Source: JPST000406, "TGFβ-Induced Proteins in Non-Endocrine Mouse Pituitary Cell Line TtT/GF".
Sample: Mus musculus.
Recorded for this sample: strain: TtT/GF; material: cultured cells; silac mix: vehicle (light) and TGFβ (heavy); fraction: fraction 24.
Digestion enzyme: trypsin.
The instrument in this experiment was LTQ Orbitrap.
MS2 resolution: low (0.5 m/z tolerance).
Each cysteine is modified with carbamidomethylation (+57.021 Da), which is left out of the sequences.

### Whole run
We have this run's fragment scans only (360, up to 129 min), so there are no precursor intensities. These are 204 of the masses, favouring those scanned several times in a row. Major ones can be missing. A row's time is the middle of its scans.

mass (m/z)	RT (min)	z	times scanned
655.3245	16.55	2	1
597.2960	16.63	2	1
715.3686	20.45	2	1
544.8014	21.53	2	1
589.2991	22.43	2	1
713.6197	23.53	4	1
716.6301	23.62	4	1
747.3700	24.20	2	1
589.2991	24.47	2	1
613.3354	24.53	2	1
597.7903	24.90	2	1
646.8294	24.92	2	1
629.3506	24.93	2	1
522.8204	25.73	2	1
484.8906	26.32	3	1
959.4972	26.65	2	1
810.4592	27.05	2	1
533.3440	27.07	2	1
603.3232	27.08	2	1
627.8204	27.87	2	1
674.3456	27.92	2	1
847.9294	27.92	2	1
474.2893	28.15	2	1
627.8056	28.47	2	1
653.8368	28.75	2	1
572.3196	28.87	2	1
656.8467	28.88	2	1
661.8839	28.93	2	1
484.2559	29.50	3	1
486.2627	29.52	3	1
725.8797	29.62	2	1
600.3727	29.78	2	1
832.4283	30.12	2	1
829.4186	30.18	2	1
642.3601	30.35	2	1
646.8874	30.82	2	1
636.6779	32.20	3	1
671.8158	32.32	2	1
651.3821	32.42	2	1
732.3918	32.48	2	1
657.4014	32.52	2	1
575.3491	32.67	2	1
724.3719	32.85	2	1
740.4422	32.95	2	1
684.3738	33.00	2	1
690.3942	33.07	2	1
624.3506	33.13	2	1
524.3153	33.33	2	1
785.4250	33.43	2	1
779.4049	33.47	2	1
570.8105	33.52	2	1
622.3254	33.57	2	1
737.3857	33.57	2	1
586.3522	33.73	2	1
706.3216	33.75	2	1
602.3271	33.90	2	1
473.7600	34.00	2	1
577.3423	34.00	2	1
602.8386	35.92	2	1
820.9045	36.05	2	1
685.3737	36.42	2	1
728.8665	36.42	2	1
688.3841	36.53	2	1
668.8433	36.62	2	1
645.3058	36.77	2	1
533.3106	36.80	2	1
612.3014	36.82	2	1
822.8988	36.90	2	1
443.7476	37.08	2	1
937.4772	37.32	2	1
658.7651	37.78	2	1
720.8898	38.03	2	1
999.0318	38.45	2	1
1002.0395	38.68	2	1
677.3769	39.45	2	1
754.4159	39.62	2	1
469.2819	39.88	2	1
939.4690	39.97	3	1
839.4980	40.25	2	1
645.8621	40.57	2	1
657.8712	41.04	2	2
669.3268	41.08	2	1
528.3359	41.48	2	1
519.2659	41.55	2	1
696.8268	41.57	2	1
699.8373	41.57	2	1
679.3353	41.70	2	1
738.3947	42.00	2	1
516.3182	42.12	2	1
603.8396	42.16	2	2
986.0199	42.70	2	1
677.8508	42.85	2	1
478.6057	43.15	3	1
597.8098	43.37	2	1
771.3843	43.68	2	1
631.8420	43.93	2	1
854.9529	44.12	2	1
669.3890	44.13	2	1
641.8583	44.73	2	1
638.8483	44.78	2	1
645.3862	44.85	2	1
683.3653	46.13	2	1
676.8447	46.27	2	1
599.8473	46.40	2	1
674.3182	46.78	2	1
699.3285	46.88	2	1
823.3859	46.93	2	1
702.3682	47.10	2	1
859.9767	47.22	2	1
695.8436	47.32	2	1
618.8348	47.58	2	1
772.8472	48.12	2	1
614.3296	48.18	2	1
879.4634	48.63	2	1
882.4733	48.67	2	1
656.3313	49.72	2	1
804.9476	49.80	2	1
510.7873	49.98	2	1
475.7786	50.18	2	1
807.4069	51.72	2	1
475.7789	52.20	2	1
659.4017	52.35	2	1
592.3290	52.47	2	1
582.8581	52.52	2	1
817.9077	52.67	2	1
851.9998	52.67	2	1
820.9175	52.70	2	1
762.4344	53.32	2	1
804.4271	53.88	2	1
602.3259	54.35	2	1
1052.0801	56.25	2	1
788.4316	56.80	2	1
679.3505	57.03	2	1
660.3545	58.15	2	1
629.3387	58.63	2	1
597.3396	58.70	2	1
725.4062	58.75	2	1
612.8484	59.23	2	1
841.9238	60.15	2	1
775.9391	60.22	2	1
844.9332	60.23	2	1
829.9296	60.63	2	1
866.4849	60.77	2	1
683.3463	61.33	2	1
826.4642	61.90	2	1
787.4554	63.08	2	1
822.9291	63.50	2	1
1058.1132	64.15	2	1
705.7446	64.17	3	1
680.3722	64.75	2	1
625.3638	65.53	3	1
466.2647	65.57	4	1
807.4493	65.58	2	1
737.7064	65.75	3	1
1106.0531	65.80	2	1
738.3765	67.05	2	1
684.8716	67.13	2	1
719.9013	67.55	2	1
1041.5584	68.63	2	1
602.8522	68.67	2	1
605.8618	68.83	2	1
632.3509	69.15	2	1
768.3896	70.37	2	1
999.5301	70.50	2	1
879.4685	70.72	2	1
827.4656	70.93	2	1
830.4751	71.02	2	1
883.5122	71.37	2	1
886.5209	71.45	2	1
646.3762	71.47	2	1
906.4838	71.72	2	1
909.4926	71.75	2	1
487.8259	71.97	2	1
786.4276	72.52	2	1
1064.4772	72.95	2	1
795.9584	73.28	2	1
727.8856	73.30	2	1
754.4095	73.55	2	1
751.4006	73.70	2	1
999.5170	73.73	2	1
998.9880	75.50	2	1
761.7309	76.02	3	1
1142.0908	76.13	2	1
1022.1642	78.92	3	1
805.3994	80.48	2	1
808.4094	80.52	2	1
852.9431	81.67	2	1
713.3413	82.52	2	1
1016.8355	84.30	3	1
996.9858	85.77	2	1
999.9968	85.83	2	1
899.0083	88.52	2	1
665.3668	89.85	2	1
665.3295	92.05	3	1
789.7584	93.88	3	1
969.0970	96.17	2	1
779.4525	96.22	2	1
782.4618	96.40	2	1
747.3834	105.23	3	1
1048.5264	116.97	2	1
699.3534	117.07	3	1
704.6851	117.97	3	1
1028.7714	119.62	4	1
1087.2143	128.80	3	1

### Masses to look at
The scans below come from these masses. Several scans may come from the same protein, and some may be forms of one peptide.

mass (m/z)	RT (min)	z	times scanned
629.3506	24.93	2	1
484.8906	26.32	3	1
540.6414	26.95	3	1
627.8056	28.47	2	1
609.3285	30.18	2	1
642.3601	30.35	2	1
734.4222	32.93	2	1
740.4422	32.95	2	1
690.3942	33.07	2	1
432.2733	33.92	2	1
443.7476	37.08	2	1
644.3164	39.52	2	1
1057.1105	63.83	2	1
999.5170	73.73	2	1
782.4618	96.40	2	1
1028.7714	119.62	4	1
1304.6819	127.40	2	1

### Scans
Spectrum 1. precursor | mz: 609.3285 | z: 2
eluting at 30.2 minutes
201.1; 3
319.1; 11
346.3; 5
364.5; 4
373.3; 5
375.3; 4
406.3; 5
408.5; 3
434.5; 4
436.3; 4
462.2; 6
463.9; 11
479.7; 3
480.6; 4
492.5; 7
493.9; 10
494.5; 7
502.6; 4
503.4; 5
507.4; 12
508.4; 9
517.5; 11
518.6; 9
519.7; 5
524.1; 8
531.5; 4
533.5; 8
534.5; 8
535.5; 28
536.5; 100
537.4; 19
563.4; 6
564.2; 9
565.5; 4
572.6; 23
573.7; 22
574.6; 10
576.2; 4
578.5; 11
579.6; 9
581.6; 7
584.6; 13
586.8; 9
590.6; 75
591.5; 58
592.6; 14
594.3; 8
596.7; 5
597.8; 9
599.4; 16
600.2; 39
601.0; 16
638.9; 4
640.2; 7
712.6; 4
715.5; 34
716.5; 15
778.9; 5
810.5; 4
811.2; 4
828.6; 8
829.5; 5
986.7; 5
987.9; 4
Best hit: ACSAIHAVNLR[+6.0201]
Match confidence: near certain, 99%
From: Protein flightless-1 homolog (Flii, Q9JJ28)
Matched peaks: 408.5 -> y3 +NLR[+6.0201] | 507.4 -> y4 +V | 578.5 -> y5 +A | 715.5 -> y6 +H | 828.6 -> y7 +I | 986.7 -> y9 +SA | 493.9 -> y9^2 | 319.1 -> b3 +ACS | 503.4 -> b5 +AI | 640.2 -> b6 +H | 810.5 -> b8 +AV | 600.2 -> prec-H2O^2 | 716.5 -> y6 iso1 | 829.5 -> y7 iso1 | 987.9 -> y9 iso1

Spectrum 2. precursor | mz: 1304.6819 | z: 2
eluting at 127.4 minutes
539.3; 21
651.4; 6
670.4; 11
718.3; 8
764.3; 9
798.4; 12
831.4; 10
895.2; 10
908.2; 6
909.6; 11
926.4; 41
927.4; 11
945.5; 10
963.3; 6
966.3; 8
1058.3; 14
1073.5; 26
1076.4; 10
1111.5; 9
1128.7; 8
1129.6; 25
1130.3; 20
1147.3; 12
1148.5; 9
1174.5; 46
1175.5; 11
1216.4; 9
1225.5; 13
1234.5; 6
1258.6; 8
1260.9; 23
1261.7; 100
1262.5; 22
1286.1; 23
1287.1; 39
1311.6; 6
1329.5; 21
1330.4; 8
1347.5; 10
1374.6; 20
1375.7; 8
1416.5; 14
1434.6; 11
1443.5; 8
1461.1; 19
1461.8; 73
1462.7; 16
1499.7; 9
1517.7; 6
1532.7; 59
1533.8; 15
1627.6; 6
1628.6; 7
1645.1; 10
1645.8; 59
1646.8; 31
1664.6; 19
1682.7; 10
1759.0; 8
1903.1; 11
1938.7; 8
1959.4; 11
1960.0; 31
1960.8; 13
Best hit: YSVWIGGSILASLSTFQQMWISK[+6.0201]
Match confidence: near certain, 99%
From: Actin, cytoplasmic 2 (Actg1, P63260) (or a close relative)
Matched peaks: 539.3 -> y4 | 670.4 -> y5 +M | 798.4 -> y6 +Q | 926.4 -> y7 +Q | 1073.5 -> y8 +F | 1174.5 -> y9 +T | 1261.7 -> y10 +S | 1374.6 -> y11 +L | 1461.8 -> y12 +S | 1532.7 -> y13 +A | 1645.8 -> y14 +L | 1759.0 -> y15 +I | 1903.1 -> y17 +GS | 1960.0 -> y18 +G | 1130.3 -> y20^2 +WI | 963.3 -> b9 | 1076.4 -> b10 +L | 1147.3 -> b11 +A | 1234.5 -> b12 +S | 1347.5 -> b13 +L | 1434.6 -> b14 +S | 1682.7 -> b16 +TF | 1938.7 -> b18 +QQ | 1443.5 -> y12-H2O | 1627.6 -> y14-H2O | 1628.6 -> y14-NH3 | 945.5 -> b9-H2O | 1129.6 -> b11-H2O | 1517.7 -> b15-H2O | 927.4 -> y7 iso1 | 1148.5 -> b11 iso1 | 1175.5 -> y9 iso1 | 1262.5 -> y10 iso1 | 1375.7 -> y11 iso1 | 1462.7 -> y12 iso1 | 1533.8 -> y13 iso1 | 1646.8 -> y14 iso1 | 1960.8 -> y18 iso1

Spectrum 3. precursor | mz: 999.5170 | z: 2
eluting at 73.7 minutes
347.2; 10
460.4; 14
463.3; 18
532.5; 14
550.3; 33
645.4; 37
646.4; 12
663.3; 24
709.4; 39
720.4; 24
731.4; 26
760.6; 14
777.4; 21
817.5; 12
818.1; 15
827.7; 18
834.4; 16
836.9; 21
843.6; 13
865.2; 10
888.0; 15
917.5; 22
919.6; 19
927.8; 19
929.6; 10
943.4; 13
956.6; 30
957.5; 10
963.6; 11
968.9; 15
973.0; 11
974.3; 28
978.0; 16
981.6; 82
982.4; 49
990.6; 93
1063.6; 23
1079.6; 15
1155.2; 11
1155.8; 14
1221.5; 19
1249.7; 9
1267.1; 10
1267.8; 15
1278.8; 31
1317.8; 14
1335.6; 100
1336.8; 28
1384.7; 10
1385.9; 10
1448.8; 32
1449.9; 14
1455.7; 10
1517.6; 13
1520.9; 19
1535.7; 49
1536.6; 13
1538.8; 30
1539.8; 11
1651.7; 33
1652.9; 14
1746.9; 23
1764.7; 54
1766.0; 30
Best hit: not identified

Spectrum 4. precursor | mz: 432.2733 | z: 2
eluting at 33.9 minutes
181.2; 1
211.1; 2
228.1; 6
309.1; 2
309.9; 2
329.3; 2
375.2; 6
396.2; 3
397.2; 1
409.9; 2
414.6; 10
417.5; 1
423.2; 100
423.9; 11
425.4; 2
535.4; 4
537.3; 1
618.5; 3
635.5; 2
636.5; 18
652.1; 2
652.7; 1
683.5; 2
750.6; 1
Best hit: LNTLLQR[+6.0201]
Match confidence: near certain, 99%
From: Heterogeneous nuclear ribonucleoprotein U (Hnrnpu, Q8VEK3)
Matched peaks: 181.2 -> y1 +R[+6.0201] | 535.4 -> y4 +LLQ | 636.5 -> y5 +T | 228.1 -> b2 +LN | 329.3 -> b3 +T | 683.5 -> b6 +LLQ | 618.5 -> y5-H2O | 211.1 -> b2-NH3 | 423.2 -> prec-H2O^2

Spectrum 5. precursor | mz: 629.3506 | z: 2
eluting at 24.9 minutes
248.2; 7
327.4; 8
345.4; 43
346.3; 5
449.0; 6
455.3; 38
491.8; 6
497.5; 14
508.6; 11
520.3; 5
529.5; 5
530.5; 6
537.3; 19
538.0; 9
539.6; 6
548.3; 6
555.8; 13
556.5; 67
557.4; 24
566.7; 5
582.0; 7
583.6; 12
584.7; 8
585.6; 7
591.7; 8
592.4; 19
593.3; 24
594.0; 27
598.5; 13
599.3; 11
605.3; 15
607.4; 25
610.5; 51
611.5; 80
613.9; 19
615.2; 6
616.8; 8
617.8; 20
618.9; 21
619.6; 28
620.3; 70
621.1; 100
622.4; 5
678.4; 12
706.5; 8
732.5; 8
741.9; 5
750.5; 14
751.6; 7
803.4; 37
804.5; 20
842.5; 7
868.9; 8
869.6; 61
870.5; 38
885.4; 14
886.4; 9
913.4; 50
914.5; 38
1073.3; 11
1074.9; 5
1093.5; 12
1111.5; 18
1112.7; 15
Best hit: ALNRPPTYPTK
Match confidence: very likely, 90%
Matched peaks: 248.2 -> y2 +TK | 345.4 -> y3 +P | 706.5 -> y6 +PTY | 803.4 -> y7 +P | 537.3 -> y9^2 +NR | 594.0 -> y10^2 +L | 455.3 -> b4 | 750.5 -> b7 +PPT | 913.4 -> b8 +Y | 1111.5 -> b10 +PT | 556.5 -> b10^2 | 592.4 -> y5-NH3 | 620.3 -> prec-H2O^2 | 751.6 -> b7 iso1 | 804.5 -> y7 iso1 | 914.5 -> b8 iso1 | 1112.7 -> b10 iso1

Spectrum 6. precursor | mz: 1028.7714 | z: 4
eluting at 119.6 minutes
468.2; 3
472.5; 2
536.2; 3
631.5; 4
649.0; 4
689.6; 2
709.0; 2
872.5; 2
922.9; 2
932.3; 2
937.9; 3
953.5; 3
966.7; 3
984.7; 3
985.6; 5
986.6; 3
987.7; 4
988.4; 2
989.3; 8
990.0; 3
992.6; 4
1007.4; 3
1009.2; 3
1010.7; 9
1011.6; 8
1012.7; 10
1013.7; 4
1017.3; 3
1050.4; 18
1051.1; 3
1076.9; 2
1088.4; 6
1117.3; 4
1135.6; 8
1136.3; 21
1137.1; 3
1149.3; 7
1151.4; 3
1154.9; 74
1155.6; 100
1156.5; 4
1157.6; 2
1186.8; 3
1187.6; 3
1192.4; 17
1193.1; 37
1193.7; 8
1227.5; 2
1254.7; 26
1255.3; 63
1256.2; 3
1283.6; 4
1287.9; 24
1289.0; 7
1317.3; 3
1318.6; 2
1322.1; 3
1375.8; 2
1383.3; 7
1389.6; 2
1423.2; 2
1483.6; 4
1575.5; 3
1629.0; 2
Best hit: YSVWIGGSILASLSTFQQMWISK[+6.0201]QEYDESGPSIVHR[+6.0201]
Match confidence: very likely, 90%
From: Actin, cytoplasmic 2 (Actg1, P63260) (or a close relative)
Matched peaks: 987.7 -> y9 | 872.5 -> y15^2 | 1383.3 -> y23^2 | 989.3 -> y25^3 +SL | 1575.5 -> y27^2 +LA | 1136.3 -> y30^3 +GSI | 1155.6 -> y31^3 +G | 1193.1 -> y32^3 +I | 1255.3 -> y33^3 +W | 536.2 -> b4

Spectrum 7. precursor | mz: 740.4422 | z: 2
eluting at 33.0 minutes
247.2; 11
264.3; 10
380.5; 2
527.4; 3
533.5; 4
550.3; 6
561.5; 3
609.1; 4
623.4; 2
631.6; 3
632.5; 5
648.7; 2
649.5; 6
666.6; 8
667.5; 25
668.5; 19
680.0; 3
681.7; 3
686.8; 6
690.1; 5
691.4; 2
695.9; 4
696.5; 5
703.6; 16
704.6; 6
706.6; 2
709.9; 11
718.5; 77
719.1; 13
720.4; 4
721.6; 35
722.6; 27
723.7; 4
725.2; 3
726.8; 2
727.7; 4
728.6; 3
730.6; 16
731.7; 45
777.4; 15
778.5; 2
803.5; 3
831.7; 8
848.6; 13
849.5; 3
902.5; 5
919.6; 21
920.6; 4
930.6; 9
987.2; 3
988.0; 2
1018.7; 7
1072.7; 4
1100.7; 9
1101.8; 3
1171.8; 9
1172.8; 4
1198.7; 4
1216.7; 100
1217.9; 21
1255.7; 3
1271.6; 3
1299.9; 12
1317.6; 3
Best hit: TR[+6.0201]PTVAAGAVGLAQR[+6.0201]
Match confidence: near certain, 99%
From: Medium-chain specific acyl-CoA dehydrogenase, mitochondrial (Acadm, P45952)
Matched peaks: 550.3 -> y5 | 649.5 -> y6 +V | 777.4 -> y8 +GA | 848.6 -> y9 +A | 919.6 -> y10 +A | 1018.7 -> y11 +V | 1216.7 -> y13 +PT | 609.1 -> y13^2 | 690.1 -> y14^2 +R[+6.0201] | 264.3 -> b2 +TR[+6.0201] | 561.5 -> b5 +PTV | 703.6 -> b7 +AA | 930.6 -> b10 +GAV | 1100.7 -> b12 +GL | 1171.8 -> b13 +A | 1299.9 -> b14 +Q | 247.2 -> b2-NH3 | 803.5 -> a9 | 731.7 -> prec-H2O^2 | 704.6 -> b7 iso1 | 778.5 -> y8 iso1 | 849.5 -> y9 iso1 | 920.6 -> y10 iso1 | 1172.8 -> b13 iso1 | 1217.9 -> y13 iso1

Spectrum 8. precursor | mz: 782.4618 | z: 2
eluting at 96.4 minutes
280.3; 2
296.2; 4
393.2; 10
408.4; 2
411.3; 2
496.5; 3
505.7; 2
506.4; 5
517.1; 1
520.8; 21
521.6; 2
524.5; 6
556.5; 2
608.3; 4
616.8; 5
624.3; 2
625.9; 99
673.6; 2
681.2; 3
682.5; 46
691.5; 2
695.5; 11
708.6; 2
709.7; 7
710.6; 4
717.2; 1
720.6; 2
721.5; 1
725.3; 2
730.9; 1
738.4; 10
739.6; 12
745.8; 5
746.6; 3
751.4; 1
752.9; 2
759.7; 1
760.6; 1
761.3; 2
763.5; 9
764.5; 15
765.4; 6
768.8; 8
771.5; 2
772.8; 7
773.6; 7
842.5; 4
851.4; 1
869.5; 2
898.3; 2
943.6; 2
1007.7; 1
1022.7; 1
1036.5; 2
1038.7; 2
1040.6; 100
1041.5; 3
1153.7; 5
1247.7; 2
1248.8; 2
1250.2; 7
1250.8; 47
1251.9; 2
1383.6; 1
Best hit: ISLPLPTFSSLNLR[+6.0201]
Match confidence: near certain, 99%
From: Vimentin (Vim, P20152)
Matched peaks: 608.3 -> y5 | 695.5 -> y6 +S | 842.5 -> y7 +F | 943.6 -> y8 +T | 1040.6 -> y9 +P | 520.8 -> y9^2 | 1153.7 -> y10 +L | 1250.8 -> y11 +P | 625.9 -> y11^2 | 682.5 -> y12^2 +L | 524.5 -> b5 | 296.2 -> b3-H2O | 393.2 -> b4-H2O | 506.4 -> b5-H2O | 496.5 -> a5 | 773.6 -> prec-H2O^2 | 1041.5 -> y9 iso1 | 1251.9 -> y11 iso1

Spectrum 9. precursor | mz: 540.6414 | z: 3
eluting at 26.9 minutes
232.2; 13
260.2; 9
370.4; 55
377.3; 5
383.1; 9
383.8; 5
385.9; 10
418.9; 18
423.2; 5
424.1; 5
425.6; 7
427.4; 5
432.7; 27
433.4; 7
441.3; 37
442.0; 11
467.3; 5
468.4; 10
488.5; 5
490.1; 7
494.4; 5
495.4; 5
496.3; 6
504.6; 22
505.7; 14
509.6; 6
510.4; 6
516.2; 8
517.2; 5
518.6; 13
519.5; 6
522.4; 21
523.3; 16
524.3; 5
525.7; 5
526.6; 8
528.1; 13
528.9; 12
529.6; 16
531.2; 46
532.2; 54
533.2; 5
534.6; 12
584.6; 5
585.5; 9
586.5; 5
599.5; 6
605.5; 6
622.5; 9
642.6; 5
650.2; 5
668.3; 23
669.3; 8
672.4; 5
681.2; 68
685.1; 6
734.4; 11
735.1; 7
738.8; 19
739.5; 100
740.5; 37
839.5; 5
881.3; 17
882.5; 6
Best hit: CVYK[+6.0201]PVQPGPHVVK[+6.0201]
Match confidence: near certain, 99%
From: Filamin-B (Flnb, Q80X90)
Matched peaks: 488.5 -> y4 | 585.5 -> y5 +P | 642.6 -> y6 +G | 739.5 -> y7 +P | 370.4 -> y7^2 | 532.2 -> y10^2 +PVQ | 599.5 -> y11^2 +K[+6.0201] | 681.2 -> y12^2 +Y | 260.2 -> b2 +CV | 423.2 -> b3 +Y | 881.3 -> b7 | 441.3 -> b7^2 | 518.6 -> b9^2 +PG | 685.1 -> b12^2 +PHV | 734.4 -> b13^2 +V | 232.2 -> a2 | 534.6 -> prec-H2O^3 | 740.5 -> y7 iso1 | 882.5 -> b7 iso1

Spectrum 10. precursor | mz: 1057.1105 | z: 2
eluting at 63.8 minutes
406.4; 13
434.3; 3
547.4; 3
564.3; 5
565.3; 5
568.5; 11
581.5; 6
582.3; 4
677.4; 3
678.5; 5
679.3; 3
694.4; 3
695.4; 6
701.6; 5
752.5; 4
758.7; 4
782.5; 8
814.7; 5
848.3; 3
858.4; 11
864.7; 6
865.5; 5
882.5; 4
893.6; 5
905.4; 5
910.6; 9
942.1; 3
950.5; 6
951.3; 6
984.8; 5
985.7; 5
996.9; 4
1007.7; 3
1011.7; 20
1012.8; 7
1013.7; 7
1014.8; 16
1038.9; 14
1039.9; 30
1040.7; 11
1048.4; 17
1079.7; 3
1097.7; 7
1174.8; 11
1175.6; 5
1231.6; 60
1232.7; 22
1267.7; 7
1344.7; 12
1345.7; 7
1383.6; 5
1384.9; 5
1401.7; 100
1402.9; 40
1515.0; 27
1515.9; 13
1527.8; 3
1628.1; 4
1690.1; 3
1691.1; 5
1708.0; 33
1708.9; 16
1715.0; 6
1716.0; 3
Best hit: VNNASLIGLGYTQTLR[+6.0201]PGVK[+6.0201]
Match confidence: near certain, 99%
From: Non-selective voltage-gated ion channel VDAC3 (Vdac3, Q60931)
Matched peaks: 406.4 -> y4 | 568.5 -> y5 +R[+6.0201] | 782.5 -> y7 +TL | 910.6 -> y8 +Q | 1011.7 -> y9 +T | 1174.8 -> y10 +Y | 1231.6 -> y11 +G | 1344.7 -> y12 +L | 1401.7 -> y13 +G | 701.6 -> y13^2 | 1515.0 -> y14 +I | 1628.1 -> y15 +L | 814.7 -> y15^2 | 1715.0 -> y16 +S | 858.4 -> y16^2 | 950.5 -> y18^2 +NA | 1007.7 -> y19^2 +N | 882.5 -> b9 | 1708.0 -> b16 | 1384.9 -> y13-NH3 | 581.5 -> b6-H2O | 694.4 -> b7-H2O | 695.4 -> b7-NH3 | 752.5 -> b8-NH3 | 1527.8 -> b15-H2O | 1690.1 -> b16-H2O | 1691.1 -> b16-NH3 | 1048.4 -> prec-H2O^2 | 1012.8 -> y9 iso1 | 1232.7 -> y11 iso1 | 1345.7 -> y12 iso1 | 1515.9 -> y14 iso1 | 1708.9 -> b16 iso1 | 1716.0 -> y16 iso1

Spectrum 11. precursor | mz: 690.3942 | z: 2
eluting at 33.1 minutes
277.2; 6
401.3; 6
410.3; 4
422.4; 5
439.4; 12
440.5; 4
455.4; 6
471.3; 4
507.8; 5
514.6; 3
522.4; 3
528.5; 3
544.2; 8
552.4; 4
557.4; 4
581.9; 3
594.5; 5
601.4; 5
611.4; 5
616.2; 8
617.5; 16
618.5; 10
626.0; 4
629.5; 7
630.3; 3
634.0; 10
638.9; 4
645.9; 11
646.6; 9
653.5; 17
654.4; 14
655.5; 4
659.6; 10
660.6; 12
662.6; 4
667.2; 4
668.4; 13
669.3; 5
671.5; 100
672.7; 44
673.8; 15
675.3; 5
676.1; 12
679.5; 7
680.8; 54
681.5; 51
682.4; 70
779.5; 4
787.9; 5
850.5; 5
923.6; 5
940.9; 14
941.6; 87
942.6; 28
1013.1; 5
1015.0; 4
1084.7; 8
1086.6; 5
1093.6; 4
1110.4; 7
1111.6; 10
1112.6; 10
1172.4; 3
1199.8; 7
Best hit: LYR[+6.0201]PGSVAYVSR[+6.0201]
Match confidence: near certain, 99%
From: ATP-citrate synthase (Acly, Q91V92)
Matched peaks: 601.4 -> y5 | 941.6 -> y9 | 552.4 -> y10^2 +R[+6.0201] | 634.0 -> y11^2 +Y | 277.2 -> b2 +LY | 439.4 -> b3 +R[+6.0201] | 779.5 -> b7 | 850.5 -> b8 +A | 1199.8 -> b11 +YVS | 923.6 -> y9-H2O | 1086.6 -> y10-NH3 | 422.4 -> b3-NH3 | 662.6 -> b6-H2O | 1084.7 -> a10 | 682.4 -> prec-NH3^2 | 440.5 -> b3 iso1 | 942.6 -> y9 iso1

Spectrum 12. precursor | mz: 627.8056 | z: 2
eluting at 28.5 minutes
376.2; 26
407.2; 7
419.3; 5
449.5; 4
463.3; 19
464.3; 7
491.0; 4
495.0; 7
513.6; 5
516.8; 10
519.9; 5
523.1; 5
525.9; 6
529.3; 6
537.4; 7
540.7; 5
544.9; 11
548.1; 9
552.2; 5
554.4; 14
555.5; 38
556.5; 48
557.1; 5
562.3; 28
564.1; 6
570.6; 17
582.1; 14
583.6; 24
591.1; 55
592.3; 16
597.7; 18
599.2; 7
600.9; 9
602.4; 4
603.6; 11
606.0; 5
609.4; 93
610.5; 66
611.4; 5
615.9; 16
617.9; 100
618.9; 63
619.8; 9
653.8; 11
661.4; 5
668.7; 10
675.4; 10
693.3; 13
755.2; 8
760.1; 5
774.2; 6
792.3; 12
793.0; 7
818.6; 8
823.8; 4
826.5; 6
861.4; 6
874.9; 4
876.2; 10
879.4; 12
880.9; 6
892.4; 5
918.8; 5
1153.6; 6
Best hit: unassigned

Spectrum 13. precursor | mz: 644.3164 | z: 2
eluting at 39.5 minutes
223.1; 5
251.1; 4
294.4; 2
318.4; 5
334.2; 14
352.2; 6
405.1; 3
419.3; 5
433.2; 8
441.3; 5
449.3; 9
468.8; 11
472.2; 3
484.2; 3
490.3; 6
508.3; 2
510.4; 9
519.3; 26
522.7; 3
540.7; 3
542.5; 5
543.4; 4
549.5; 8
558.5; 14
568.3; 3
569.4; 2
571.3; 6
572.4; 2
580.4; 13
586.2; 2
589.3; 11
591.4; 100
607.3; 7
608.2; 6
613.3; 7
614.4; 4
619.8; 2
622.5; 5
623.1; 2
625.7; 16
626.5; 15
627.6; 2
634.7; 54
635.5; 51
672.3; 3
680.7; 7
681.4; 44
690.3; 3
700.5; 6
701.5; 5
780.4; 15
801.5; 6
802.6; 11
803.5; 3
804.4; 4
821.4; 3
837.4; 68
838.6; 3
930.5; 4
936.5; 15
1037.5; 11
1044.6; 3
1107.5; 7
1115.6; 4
Best hit: SYTVGVTMMHR[+6.0201]
Match confidence: near certain, 99%
From: Serpin H1 (Serpinh1, P19324)
Matched peaks: 318.4 -> y2 +HR[+6.0201] | 449.3 -> y3 +M | 580.4 -> y4 +M | 681.4 -> y5 +T | 780.4 -> y6 +V | 837.4 -> y7 +G | 419.3 -> y7^2 | 936.5 -> y8 +V | 468.8 -> y8^2 | 1037.5 -> y9 +T | 519.3 -> y9^2 | 251.1 -> b2 +SY | 352.2 -> b3 +T | 508.3 -> b5 +VG | 607.3 -> b6 +V | 1107.5 -> b10 | 510.4 -> y9-H2O^2 | 334.2 -> b3-H2O | 433.2 -> b4-H2O | 490.3 -> b5-H2O | 589.3 -> b6-H2O | 821.4 -> b8-H2O | 223.1 -> a2 | 838.6 -> y7 iso1

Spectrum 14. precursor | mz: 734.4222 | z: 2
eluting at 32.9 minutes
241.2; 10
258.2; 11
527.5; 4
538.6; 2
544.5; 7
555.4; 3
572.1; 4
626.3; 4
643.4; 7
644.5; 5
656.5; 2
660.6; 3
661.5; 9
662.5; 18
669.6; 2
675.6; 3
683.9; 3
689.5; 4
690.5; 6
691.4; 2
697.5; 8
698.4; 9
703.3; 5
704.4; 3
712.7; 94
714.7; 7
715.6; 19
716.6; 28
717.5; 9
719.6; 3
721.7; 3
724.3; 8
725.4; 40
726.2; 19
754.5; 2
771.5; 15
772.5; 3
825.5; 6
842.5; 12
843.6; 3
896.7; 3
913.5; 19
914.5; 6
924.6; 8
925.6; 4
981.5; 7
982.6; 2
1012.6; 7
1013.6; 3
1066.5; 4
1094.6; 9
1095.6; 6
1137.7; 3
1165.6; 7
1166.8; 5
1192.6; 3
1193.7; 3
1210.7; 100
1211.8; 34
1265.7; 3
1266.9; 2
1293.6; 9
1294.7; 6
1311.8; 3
Best hit: TRPTVAAGAVGLAQR
Match confidence: near certain, 99%
From: Medium-chain specific acyl-CoA dehydrogenase, mitochondrial (Acadm, P45952)
Matched peaks: 544.5 -> y5 | 643.4 -> y6 +V | 771.5 -> y8 +GA | 842.5 -> y9 +A | 913.5 -> y10 +A | 1012.6 -> y11 +V | 1210.7 -> y13 +PT | 683.9 -> y14^2 +R | 258.2 -> b2 +TR | 555.4 -> b5 +PTV | 697.5 -> b7 +AA | 924.6 -> b10 +GAV | 981.5 -> b11 +G | 1094.6 -> b12 +L | 1165.6 -> b13 +A | 1293.6 -> b14 +Q | 1192.6 -> y13-H2O | 241.2 -> b2-NH3 | 1137.7 -> a13 | 725.4 -> prec-H2O^2 | 772.5 -> y8 iso1 | 843.6 -> y9 iso1 | 914.5 -> y10 iso1 | 925.6 -> b10 iso1 | 982.6 -> b11 iso1 | 1013.6 -> y11 iso1 | 1211.8 -> y13 iso1 | 1294.7 -> b14 iso1

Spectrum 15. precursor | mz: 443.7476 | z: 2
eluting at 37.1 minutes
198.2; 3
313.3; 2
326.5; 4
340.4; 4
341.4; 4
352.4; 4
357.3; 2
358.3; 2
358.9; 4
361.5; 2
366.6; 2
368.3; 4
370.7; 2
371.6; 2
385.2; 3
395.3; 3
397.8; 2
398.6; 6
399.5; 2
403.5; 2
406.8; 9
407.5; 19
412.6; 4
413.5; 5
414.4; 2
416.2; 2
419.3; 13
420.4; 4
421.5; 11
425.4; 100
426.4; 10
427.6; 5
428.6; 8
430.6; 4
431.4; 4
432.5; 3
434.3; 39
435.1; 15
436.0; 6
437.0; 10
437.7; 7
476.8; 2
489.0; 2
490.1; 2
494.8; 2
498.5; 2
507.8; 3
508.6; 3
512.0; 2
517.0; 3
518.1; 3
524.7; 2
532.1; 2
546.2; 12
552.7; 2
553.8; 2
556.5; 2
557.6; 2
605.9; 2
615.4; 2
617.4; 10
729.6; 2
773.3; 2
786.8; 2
Best hit: unassigned

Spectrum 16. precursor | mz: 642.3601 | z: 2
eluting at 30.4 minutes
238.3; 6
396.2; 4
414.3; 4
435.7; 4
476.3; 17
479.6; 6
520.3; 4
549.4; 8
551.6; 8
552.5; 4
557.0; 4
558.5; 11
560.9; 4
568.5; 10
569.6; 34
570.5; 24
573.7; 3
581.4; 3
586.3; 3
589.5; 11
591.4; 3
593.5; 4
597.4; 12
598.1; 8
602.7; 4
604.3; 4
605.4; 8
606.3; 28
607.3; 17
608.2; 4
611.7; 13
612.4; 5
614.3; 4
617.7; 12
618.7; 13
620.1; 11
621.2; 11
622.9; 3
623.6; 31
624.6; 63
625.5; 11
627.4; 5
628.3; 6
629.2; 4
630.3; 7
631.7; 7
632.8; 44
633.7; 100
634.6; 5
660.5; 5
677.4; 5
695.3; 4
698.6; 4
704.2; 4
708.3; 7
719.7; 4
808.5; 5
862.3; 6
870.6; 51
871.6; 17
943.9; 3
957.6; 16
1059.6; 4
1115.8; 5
Best hit: APSASPLAIHASR[+6.0201]
Match confidence: near certain, 99%
From: MICAL-like protein 1 (Micall1, Q8BGT6)
Matched peaks: 476.3 -> y4 | 589.5 -> y5 +I | 660.5 -> y6 +A | 870.6 -> y8 +PL | 957.6 -> y9 +S | 1115.8 -> y11 +SA | 558.5 -> y11^2 | 414.3 -> b5 | 624.6 -> b7 +PL | 695.3 -> b8 +A | 808.5 -> b9 +I | 238.3 -> b3-H2O | 396.2 -> b5-H2O | 606.3 -> b7-H2O | 677.4 -> b8-H2O | 633.7 -> prec-H2O^2 | 625.5 -> b7 iso1 | 871.6 -> y8 iso1

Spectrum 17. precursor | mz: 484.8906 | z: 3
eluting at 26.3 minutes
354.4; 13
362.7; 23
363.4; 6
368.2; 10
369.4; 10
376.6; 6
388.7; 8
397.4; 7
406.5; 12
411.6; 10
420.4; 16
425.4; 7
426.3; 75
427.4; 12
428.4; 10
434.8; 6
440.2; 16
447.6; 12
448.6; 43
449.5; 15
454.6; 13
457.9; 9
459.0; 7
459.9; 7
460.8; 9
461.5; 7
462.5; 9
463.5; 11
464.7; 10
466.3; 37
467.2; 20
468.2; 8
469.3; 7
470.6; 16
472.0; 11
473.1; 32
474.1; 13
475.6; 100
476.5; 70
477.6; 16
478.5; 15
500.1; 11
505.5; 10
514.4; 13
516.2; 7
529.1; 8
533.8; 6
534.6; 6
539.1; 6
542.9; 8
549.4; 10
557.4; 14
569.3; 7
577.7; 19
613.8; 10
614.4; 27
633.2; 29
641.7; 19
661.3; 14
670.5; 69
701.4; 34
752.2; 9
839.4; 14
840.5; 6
Best hit: IGQGHCVSGMGMGR[+6.0201]
Match confidence: near certain, 99%
From: Fibrillin-1 (Fbn1, Q61554)
Matched peaks: 426.3 -> y4 | 557.4 -> y5 +M | 614.4 -> y6 +G | 701.4 -> y7 +S | 549.4 -> y10^2 +HCV | 670.5 -> y13^2 +GQG | 839.4 -> b8 | 420.4 -> b8^2 | 448.6 -> b9^2 +G | 514.4 -> b10^2 +M | 542.9 -> b11^2 +G | 427.4 -> y4 iso1 | 840.5 -> b8 iso1

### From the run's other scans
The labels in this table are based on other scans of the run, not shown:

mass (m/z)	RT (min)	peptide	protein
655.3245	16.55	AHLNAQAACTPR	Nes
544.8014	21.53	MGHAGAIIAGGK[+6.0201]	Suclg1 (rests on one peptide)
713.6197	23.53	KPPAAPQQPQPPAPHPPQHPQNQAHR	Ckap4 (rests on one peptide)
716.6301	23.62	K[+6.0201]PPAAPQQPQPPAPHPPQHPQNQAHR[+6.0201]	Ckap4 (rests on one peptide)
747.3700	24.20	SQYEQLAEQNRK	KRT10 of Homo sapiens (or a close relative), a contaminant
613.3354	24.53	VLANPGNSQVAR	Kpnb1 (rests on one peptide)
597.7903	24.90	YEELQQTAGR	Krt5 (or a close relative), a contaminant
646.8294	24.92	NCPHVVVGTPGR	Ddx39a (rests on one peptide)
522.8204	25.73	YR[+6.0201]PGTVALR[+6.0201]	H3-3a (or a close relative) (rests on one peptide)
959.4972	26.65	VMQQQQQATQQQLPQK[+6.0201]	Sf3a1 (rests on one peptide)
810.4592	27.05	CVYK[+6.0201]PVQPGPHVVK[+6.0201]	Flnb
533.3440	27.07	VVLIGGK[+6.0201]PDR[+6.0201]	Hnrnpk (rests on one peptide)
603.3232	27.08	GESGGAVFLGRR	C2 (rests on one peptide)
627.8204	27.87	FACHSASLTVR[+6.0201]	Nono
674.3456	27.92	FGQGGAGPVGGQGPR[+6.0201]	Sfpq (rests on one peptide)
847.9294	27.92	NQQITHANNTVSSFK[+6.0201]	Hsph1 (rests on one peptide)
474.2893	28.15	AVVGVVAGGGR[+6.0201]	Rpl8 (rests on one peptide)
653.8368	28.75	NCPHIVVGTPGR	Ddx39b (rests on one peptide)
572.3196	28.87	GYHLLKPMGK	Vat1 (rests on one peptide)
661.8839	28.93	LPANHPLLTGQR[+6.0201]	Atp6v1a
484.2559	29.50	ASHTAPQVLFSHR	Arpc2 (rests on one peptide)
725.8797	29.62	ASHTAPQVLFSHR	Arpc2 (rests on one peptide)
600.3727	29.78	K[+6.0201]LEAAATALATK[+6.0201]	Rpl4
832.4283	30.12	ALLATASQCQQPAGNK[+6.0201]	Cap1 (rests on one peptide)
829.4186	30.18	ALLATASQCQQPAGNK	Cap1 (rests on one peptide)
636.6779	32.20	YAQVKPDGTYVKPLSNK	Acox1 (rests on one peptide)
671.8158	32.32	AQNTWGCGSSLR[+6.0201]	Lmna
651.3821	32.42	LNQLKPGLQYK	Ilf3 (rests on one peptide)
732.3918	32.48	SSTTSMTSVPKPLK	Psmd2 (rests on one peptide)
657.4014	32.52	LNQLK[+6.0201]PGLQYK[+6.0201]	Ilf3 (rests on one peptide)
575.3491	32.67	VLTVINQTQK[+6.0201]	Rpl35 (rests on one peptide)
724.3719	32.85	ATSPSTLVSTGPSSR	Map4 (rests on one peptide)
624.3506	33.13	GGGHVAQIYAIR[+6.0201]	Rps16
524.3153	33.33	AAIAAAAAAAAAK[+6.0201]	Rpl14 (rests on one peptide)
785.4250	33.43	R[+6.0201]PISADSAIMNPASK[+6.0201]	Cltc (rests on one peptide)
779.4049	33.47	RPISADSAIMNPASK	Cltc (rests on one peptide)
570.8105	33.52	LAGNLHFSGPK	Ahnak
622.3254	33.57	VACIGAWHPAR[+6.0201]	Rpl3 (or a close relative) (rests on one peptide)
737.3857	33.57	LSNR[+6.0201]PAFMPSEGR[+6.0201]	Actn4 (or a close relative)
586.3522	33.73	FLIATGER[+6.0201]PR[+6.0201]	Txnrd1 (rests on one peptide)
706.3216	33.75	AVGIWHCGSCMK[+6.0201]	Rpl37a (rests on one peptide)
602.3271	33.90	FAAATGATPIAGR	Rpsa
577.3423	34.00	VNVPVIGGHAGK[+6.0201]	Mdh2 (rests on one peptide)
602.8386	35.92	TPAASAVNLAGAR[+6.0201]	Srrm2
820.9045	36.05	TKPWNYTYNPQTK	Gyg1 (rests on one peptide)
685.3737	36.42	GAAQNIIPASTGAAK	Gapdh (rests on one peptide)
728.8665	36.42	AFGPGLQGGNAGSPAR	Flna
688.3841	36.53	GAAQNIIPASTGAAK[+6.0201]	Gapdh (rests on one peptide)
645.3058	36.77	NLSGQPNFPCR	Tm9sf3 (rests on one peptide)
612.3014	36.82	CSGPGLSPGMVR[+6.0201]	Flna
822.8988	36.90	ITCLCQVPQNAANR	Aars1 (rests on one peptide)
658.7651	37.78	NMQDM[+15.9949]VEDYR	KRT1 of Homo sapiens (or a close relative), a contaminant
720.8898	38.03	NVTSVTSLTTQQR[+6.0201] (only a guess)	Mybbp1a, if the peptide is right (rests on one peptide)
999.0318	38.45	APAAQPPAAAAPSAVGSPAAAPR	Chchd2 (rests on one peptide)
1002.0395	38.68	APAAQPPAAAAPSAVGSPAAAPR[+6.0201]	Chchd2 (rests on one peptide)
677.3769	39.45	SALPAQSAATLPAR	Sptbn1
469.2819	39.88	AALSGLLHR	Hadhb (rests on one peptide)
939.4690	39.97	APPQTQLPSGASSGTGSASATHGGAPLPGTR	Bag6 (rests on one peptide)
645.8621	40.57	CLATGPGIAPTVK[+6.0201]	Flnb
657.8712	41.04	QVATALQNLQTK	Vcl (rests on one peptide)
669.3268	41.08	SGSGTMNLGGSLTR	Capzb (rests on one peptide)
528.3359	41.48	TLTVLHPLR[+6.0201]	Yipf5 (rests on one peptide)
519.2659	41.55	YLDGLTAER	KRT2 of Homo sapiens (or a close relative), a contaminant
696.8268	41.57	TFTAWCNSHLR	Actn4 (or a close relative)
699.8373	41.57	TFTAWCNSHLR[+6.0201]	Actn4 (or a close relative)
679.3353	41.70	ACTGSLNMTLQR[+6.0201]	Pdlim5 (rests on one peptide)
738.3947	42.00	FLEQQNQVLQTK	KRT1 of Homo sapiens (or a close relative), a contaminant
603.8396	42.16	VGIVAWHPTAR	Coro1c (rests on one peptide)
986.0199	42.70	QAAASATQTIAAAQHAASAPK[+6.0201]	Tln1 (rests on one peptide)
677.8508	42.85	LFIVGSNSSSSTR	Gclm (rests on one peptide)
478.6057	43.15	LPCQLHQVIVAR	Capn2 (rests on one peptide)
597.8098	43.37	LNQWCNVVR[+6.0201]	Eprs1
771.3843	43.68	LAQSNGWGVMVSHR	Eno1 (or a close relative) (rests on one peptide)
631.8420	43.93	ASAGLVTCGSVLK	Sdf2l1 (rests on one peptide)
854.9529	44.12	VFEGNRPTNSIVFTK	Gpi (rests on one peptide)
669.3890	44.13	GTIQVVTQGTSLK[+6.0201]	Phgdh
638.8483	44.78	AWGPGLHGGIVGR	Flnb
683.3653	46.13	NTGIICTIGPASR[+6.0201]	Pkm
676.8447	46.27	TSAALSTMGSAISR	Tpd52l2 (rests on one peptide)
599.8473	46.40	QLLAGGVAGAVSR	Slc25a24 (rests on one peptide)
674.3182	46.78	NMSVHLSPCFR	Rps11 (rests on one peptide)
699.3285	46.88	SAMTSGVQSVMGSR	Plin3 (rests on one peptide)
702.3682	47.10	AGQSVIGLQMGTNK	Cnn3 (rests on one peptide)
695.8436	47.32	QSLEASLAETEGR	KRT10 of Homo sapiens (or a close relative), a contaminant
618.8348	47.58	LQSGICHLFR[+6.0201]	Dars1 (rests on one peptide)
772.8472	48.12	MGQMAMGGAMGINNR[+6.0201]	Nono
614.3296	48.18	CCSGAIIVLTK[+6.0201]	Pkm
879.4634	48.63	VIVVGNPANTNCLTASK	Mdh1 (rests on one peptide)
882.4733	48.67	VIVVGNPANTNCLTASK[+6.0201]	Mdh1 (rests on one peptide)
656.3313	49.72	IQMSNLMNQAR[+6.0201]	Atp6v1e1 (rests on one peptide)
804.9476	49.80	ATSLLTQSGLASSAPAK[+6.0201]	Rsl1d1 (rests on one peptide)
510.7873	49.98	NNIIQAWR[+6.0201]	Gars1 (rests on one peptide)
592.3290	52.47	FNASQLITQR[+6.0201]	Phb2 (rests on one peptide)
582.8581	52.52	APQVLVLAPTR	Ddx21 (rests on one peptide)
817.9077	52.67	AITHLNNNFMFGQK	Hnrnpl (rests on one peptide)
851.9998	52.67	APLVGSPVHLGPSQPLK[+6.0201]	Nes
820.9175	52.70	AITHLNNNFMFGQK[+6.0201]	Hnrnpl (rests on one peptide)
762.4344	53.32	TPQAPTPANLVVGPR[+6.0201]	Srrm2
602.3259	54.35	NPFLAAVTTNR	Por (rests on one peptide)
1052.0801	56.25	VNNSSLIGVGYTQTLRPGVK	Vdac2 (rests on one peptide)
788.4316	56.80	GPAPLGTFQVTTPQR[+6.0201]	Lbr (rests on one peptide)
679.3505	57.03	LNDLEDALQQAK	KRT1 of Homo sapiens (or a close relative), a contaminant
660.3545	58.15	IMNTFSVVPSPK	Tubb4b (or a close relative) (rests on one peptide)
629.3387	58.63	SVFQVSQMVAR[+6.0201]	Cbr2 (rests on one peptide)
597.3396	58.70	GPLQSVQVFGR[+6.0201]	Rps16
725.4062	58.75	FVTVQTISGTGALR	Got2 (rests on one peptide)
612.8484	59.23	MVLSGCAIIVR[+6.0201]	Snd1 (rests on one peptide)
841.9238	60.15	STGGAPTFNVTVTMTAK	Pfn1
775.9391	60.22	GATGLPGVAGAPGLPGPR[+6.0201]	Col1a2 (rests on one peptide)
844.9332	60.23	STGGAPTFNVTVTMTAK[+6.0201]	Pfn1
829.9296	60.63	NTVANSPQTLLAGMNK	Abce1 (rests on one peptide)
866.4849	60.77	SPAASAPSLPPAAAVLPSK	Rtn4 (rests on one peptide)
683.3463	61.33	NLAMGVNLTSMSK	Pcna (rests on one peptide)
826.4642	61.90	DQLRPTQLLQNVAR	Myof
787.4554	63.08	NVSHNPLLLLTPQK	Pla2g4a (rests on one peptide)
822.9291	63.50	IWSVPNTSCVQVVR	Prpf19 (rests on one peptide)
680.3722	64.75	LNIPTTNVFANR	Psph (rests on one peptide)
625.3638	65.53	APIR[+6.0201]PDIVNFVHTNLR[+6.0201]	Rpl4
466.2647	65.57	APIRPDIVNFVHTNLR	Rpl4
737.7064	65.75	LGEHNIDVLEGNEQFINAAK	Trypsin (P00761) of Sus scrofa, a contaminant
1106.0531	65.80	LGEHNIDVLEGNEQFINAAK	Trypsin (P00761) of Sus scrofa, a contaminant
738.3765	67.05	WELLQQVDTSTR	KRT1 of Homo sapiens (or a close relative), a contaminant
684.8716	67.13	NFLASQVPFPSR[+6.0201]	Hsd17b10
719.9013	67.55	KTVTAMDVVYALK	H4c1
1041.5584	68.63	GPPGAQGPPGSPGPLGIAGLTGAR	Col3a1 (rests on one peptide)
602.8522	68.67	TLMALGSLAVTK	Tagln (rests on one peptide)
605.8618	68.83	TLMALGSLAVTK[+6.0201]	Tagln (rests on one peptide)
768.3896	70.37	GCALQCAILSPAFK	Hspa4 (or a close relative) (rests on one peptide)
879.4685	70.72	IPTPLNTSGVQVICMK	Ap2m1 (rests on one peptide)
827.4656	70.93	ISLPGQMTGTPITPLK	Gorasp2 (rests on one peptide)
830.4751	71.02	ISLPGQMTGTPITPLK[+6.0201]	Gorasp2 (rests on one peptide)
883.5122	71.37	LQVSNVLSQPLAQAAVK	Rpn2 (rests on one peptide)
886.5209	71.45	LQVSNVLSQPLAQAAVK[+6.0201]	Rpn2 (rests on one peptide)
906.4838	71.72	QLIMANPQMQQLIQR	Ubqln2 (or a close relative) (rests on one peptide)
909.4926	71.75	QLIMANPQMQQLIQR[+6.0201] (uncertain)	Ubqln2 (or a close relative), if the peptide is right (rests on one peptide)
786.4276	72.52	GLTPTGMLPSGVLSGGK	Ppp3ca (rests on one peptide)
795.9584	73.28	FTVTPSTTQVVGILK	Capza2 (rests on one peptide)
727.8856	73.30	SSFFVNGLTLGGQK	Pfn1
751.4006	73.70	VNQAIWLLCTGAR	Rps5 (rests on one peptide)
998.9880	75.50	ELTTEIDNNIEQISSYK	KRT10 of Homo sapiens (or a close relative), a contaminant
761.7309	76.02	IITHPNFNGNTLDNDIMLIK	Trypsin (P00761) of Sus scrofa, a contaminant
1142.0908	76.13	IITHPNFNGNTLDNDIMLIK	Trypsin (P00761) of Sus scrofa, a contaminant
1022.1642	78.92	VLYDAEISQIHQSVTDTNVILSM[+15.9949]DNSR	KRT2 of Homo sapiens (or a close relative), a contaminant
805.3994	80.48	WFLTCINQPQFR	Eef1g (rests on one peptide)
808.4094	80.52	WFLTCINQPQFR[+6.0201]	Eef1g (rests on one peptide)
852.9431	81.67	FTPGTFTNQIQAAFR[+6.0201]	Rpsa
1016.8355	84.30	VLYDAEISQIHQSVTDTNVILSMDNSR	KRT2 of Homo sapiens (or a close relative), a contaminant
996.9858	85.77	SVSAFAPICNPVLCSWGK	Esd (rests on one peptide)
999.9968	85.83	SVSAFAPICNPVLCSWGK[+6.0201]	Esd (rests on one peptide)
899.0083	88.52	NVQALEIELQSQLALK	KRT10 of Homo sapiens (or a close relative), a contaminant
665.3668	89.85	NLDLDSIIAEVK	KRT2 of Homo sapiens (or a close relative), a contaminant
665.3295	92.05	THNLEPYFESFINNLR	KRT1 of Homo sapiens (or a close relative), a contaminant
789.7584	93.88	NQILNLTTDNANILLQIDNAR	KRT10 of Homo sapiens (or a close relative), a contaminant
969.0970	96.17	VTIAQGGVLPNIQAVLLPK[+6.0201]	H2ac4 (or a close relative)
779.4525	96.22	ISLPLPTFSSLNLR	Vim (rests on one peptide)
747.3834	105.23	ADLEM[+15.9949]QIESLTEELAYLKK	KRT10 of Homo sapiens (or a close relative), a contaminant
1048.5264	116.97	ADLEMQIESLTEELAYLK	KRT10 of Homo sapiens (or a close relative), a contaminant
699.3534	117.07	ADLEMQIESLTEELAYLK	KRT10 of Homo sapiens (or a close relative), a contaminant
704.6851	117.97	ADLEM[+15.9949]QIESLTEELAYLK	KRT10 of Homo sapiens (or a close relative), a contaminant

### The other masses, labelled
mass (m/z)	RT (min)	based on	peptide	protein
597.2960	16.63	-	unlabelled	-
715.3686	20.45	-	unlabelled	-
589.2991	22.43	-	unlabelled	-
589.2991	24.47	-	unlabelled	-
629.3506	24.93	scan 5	ALNRPPTYPTK	-
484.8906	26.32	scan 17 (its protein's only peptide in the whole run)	IGQGHCVSGMGMGR[+6.0201]	Fbn1 (rests on one peptide)
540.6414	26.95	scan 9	CVYK[+6.0201]PVQPGPHVVK[+6.0201]	Flnb
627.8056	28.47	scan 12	unlabelled	-
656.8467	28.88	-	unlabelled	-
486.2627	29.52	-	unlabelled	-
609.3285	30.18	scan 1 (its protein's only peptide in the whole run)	ACSAIHAVNLR[+6.0201]	Flii (rests on one peptide)
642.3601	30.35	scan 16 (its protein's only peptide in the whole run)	APSASPLAIHASR[+6.0201]	Micall1 (rests on one peptide)
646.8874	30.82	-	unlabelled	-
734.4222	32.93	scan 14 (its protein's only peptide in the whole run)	TRPTVAAGAVGLAQR	Acadm (rests on one peptide)
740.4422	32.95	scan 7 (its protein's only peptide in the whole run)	TR[+6.0201]PTVAAGAVGLAQR[+6.0201]	Acadm (rests on one peptide)
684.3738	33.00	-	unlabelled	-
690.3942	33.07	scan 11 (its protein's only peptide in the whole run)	LYR[+6.0201]PGSVAYVSR[+6.0201]	Acly (rests on one peptide)
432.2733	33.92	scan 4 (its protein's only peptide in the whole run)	LNTLLQR[+6.0201]	Hnrnpu (rests on one peptide)
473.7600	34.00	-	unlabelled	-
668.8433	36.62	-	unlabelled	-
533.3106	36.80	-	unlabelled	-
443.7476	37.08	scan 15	unlabelled	-
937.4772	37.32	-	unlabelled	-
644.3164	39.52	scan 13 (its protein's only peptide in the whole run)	SYTVGVTMMHR[+6.0201]	Serpinh1 (rests on one peptide)
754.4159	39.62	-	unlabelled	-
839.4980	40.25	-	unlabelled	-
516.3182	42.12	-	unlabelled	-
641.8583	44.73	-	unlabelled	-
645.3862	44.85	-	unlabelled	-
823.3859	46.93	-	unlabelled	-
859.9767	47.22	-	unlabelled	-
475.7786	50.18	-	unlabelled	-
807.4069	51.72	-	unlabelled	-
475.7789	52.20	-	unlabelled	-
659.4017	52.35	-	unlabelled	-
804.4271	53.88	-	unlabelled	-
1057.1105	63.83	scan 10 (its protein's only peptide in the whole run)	VNNASLIGLGYTQTLR[+6.0201]PGVK[+6.0201]	Vdac3 (rests on one peptide)
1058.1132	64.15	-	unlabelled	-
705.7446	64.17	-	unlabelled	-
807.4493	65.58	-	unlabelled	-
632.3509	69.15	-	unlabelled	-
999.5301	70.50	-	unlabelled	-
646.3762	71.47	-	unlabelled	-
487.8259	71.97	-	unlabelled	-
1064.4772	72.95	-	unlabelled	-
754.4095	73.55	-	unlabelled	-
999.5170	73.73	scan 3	unlabelled	-
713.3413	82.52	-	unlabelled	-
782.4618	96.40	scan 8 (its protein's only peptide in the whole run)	ISLPLPTFSSLNLR[+6.0201]	Vim (rests on one peptide)
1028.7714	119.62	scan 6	YSVWIGGSILASLSTFQQMWISK[+6.0201]QEYDESGPSIVHR[+6.0201]	Actg1 (or a close relative)
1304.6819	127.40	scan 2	YSVWIGGSILASLSTFQQMWISK[+6.0201]	Actg1 (or a close relative)
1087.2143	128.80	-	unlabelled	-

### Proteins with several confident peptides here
- Scans 2 and 6: 2 peptides of Actin, cytoplasmic 2 (Actg1, P63260). These scans cover residues 337-372 of its 375 residues. Each could also come from a close relative.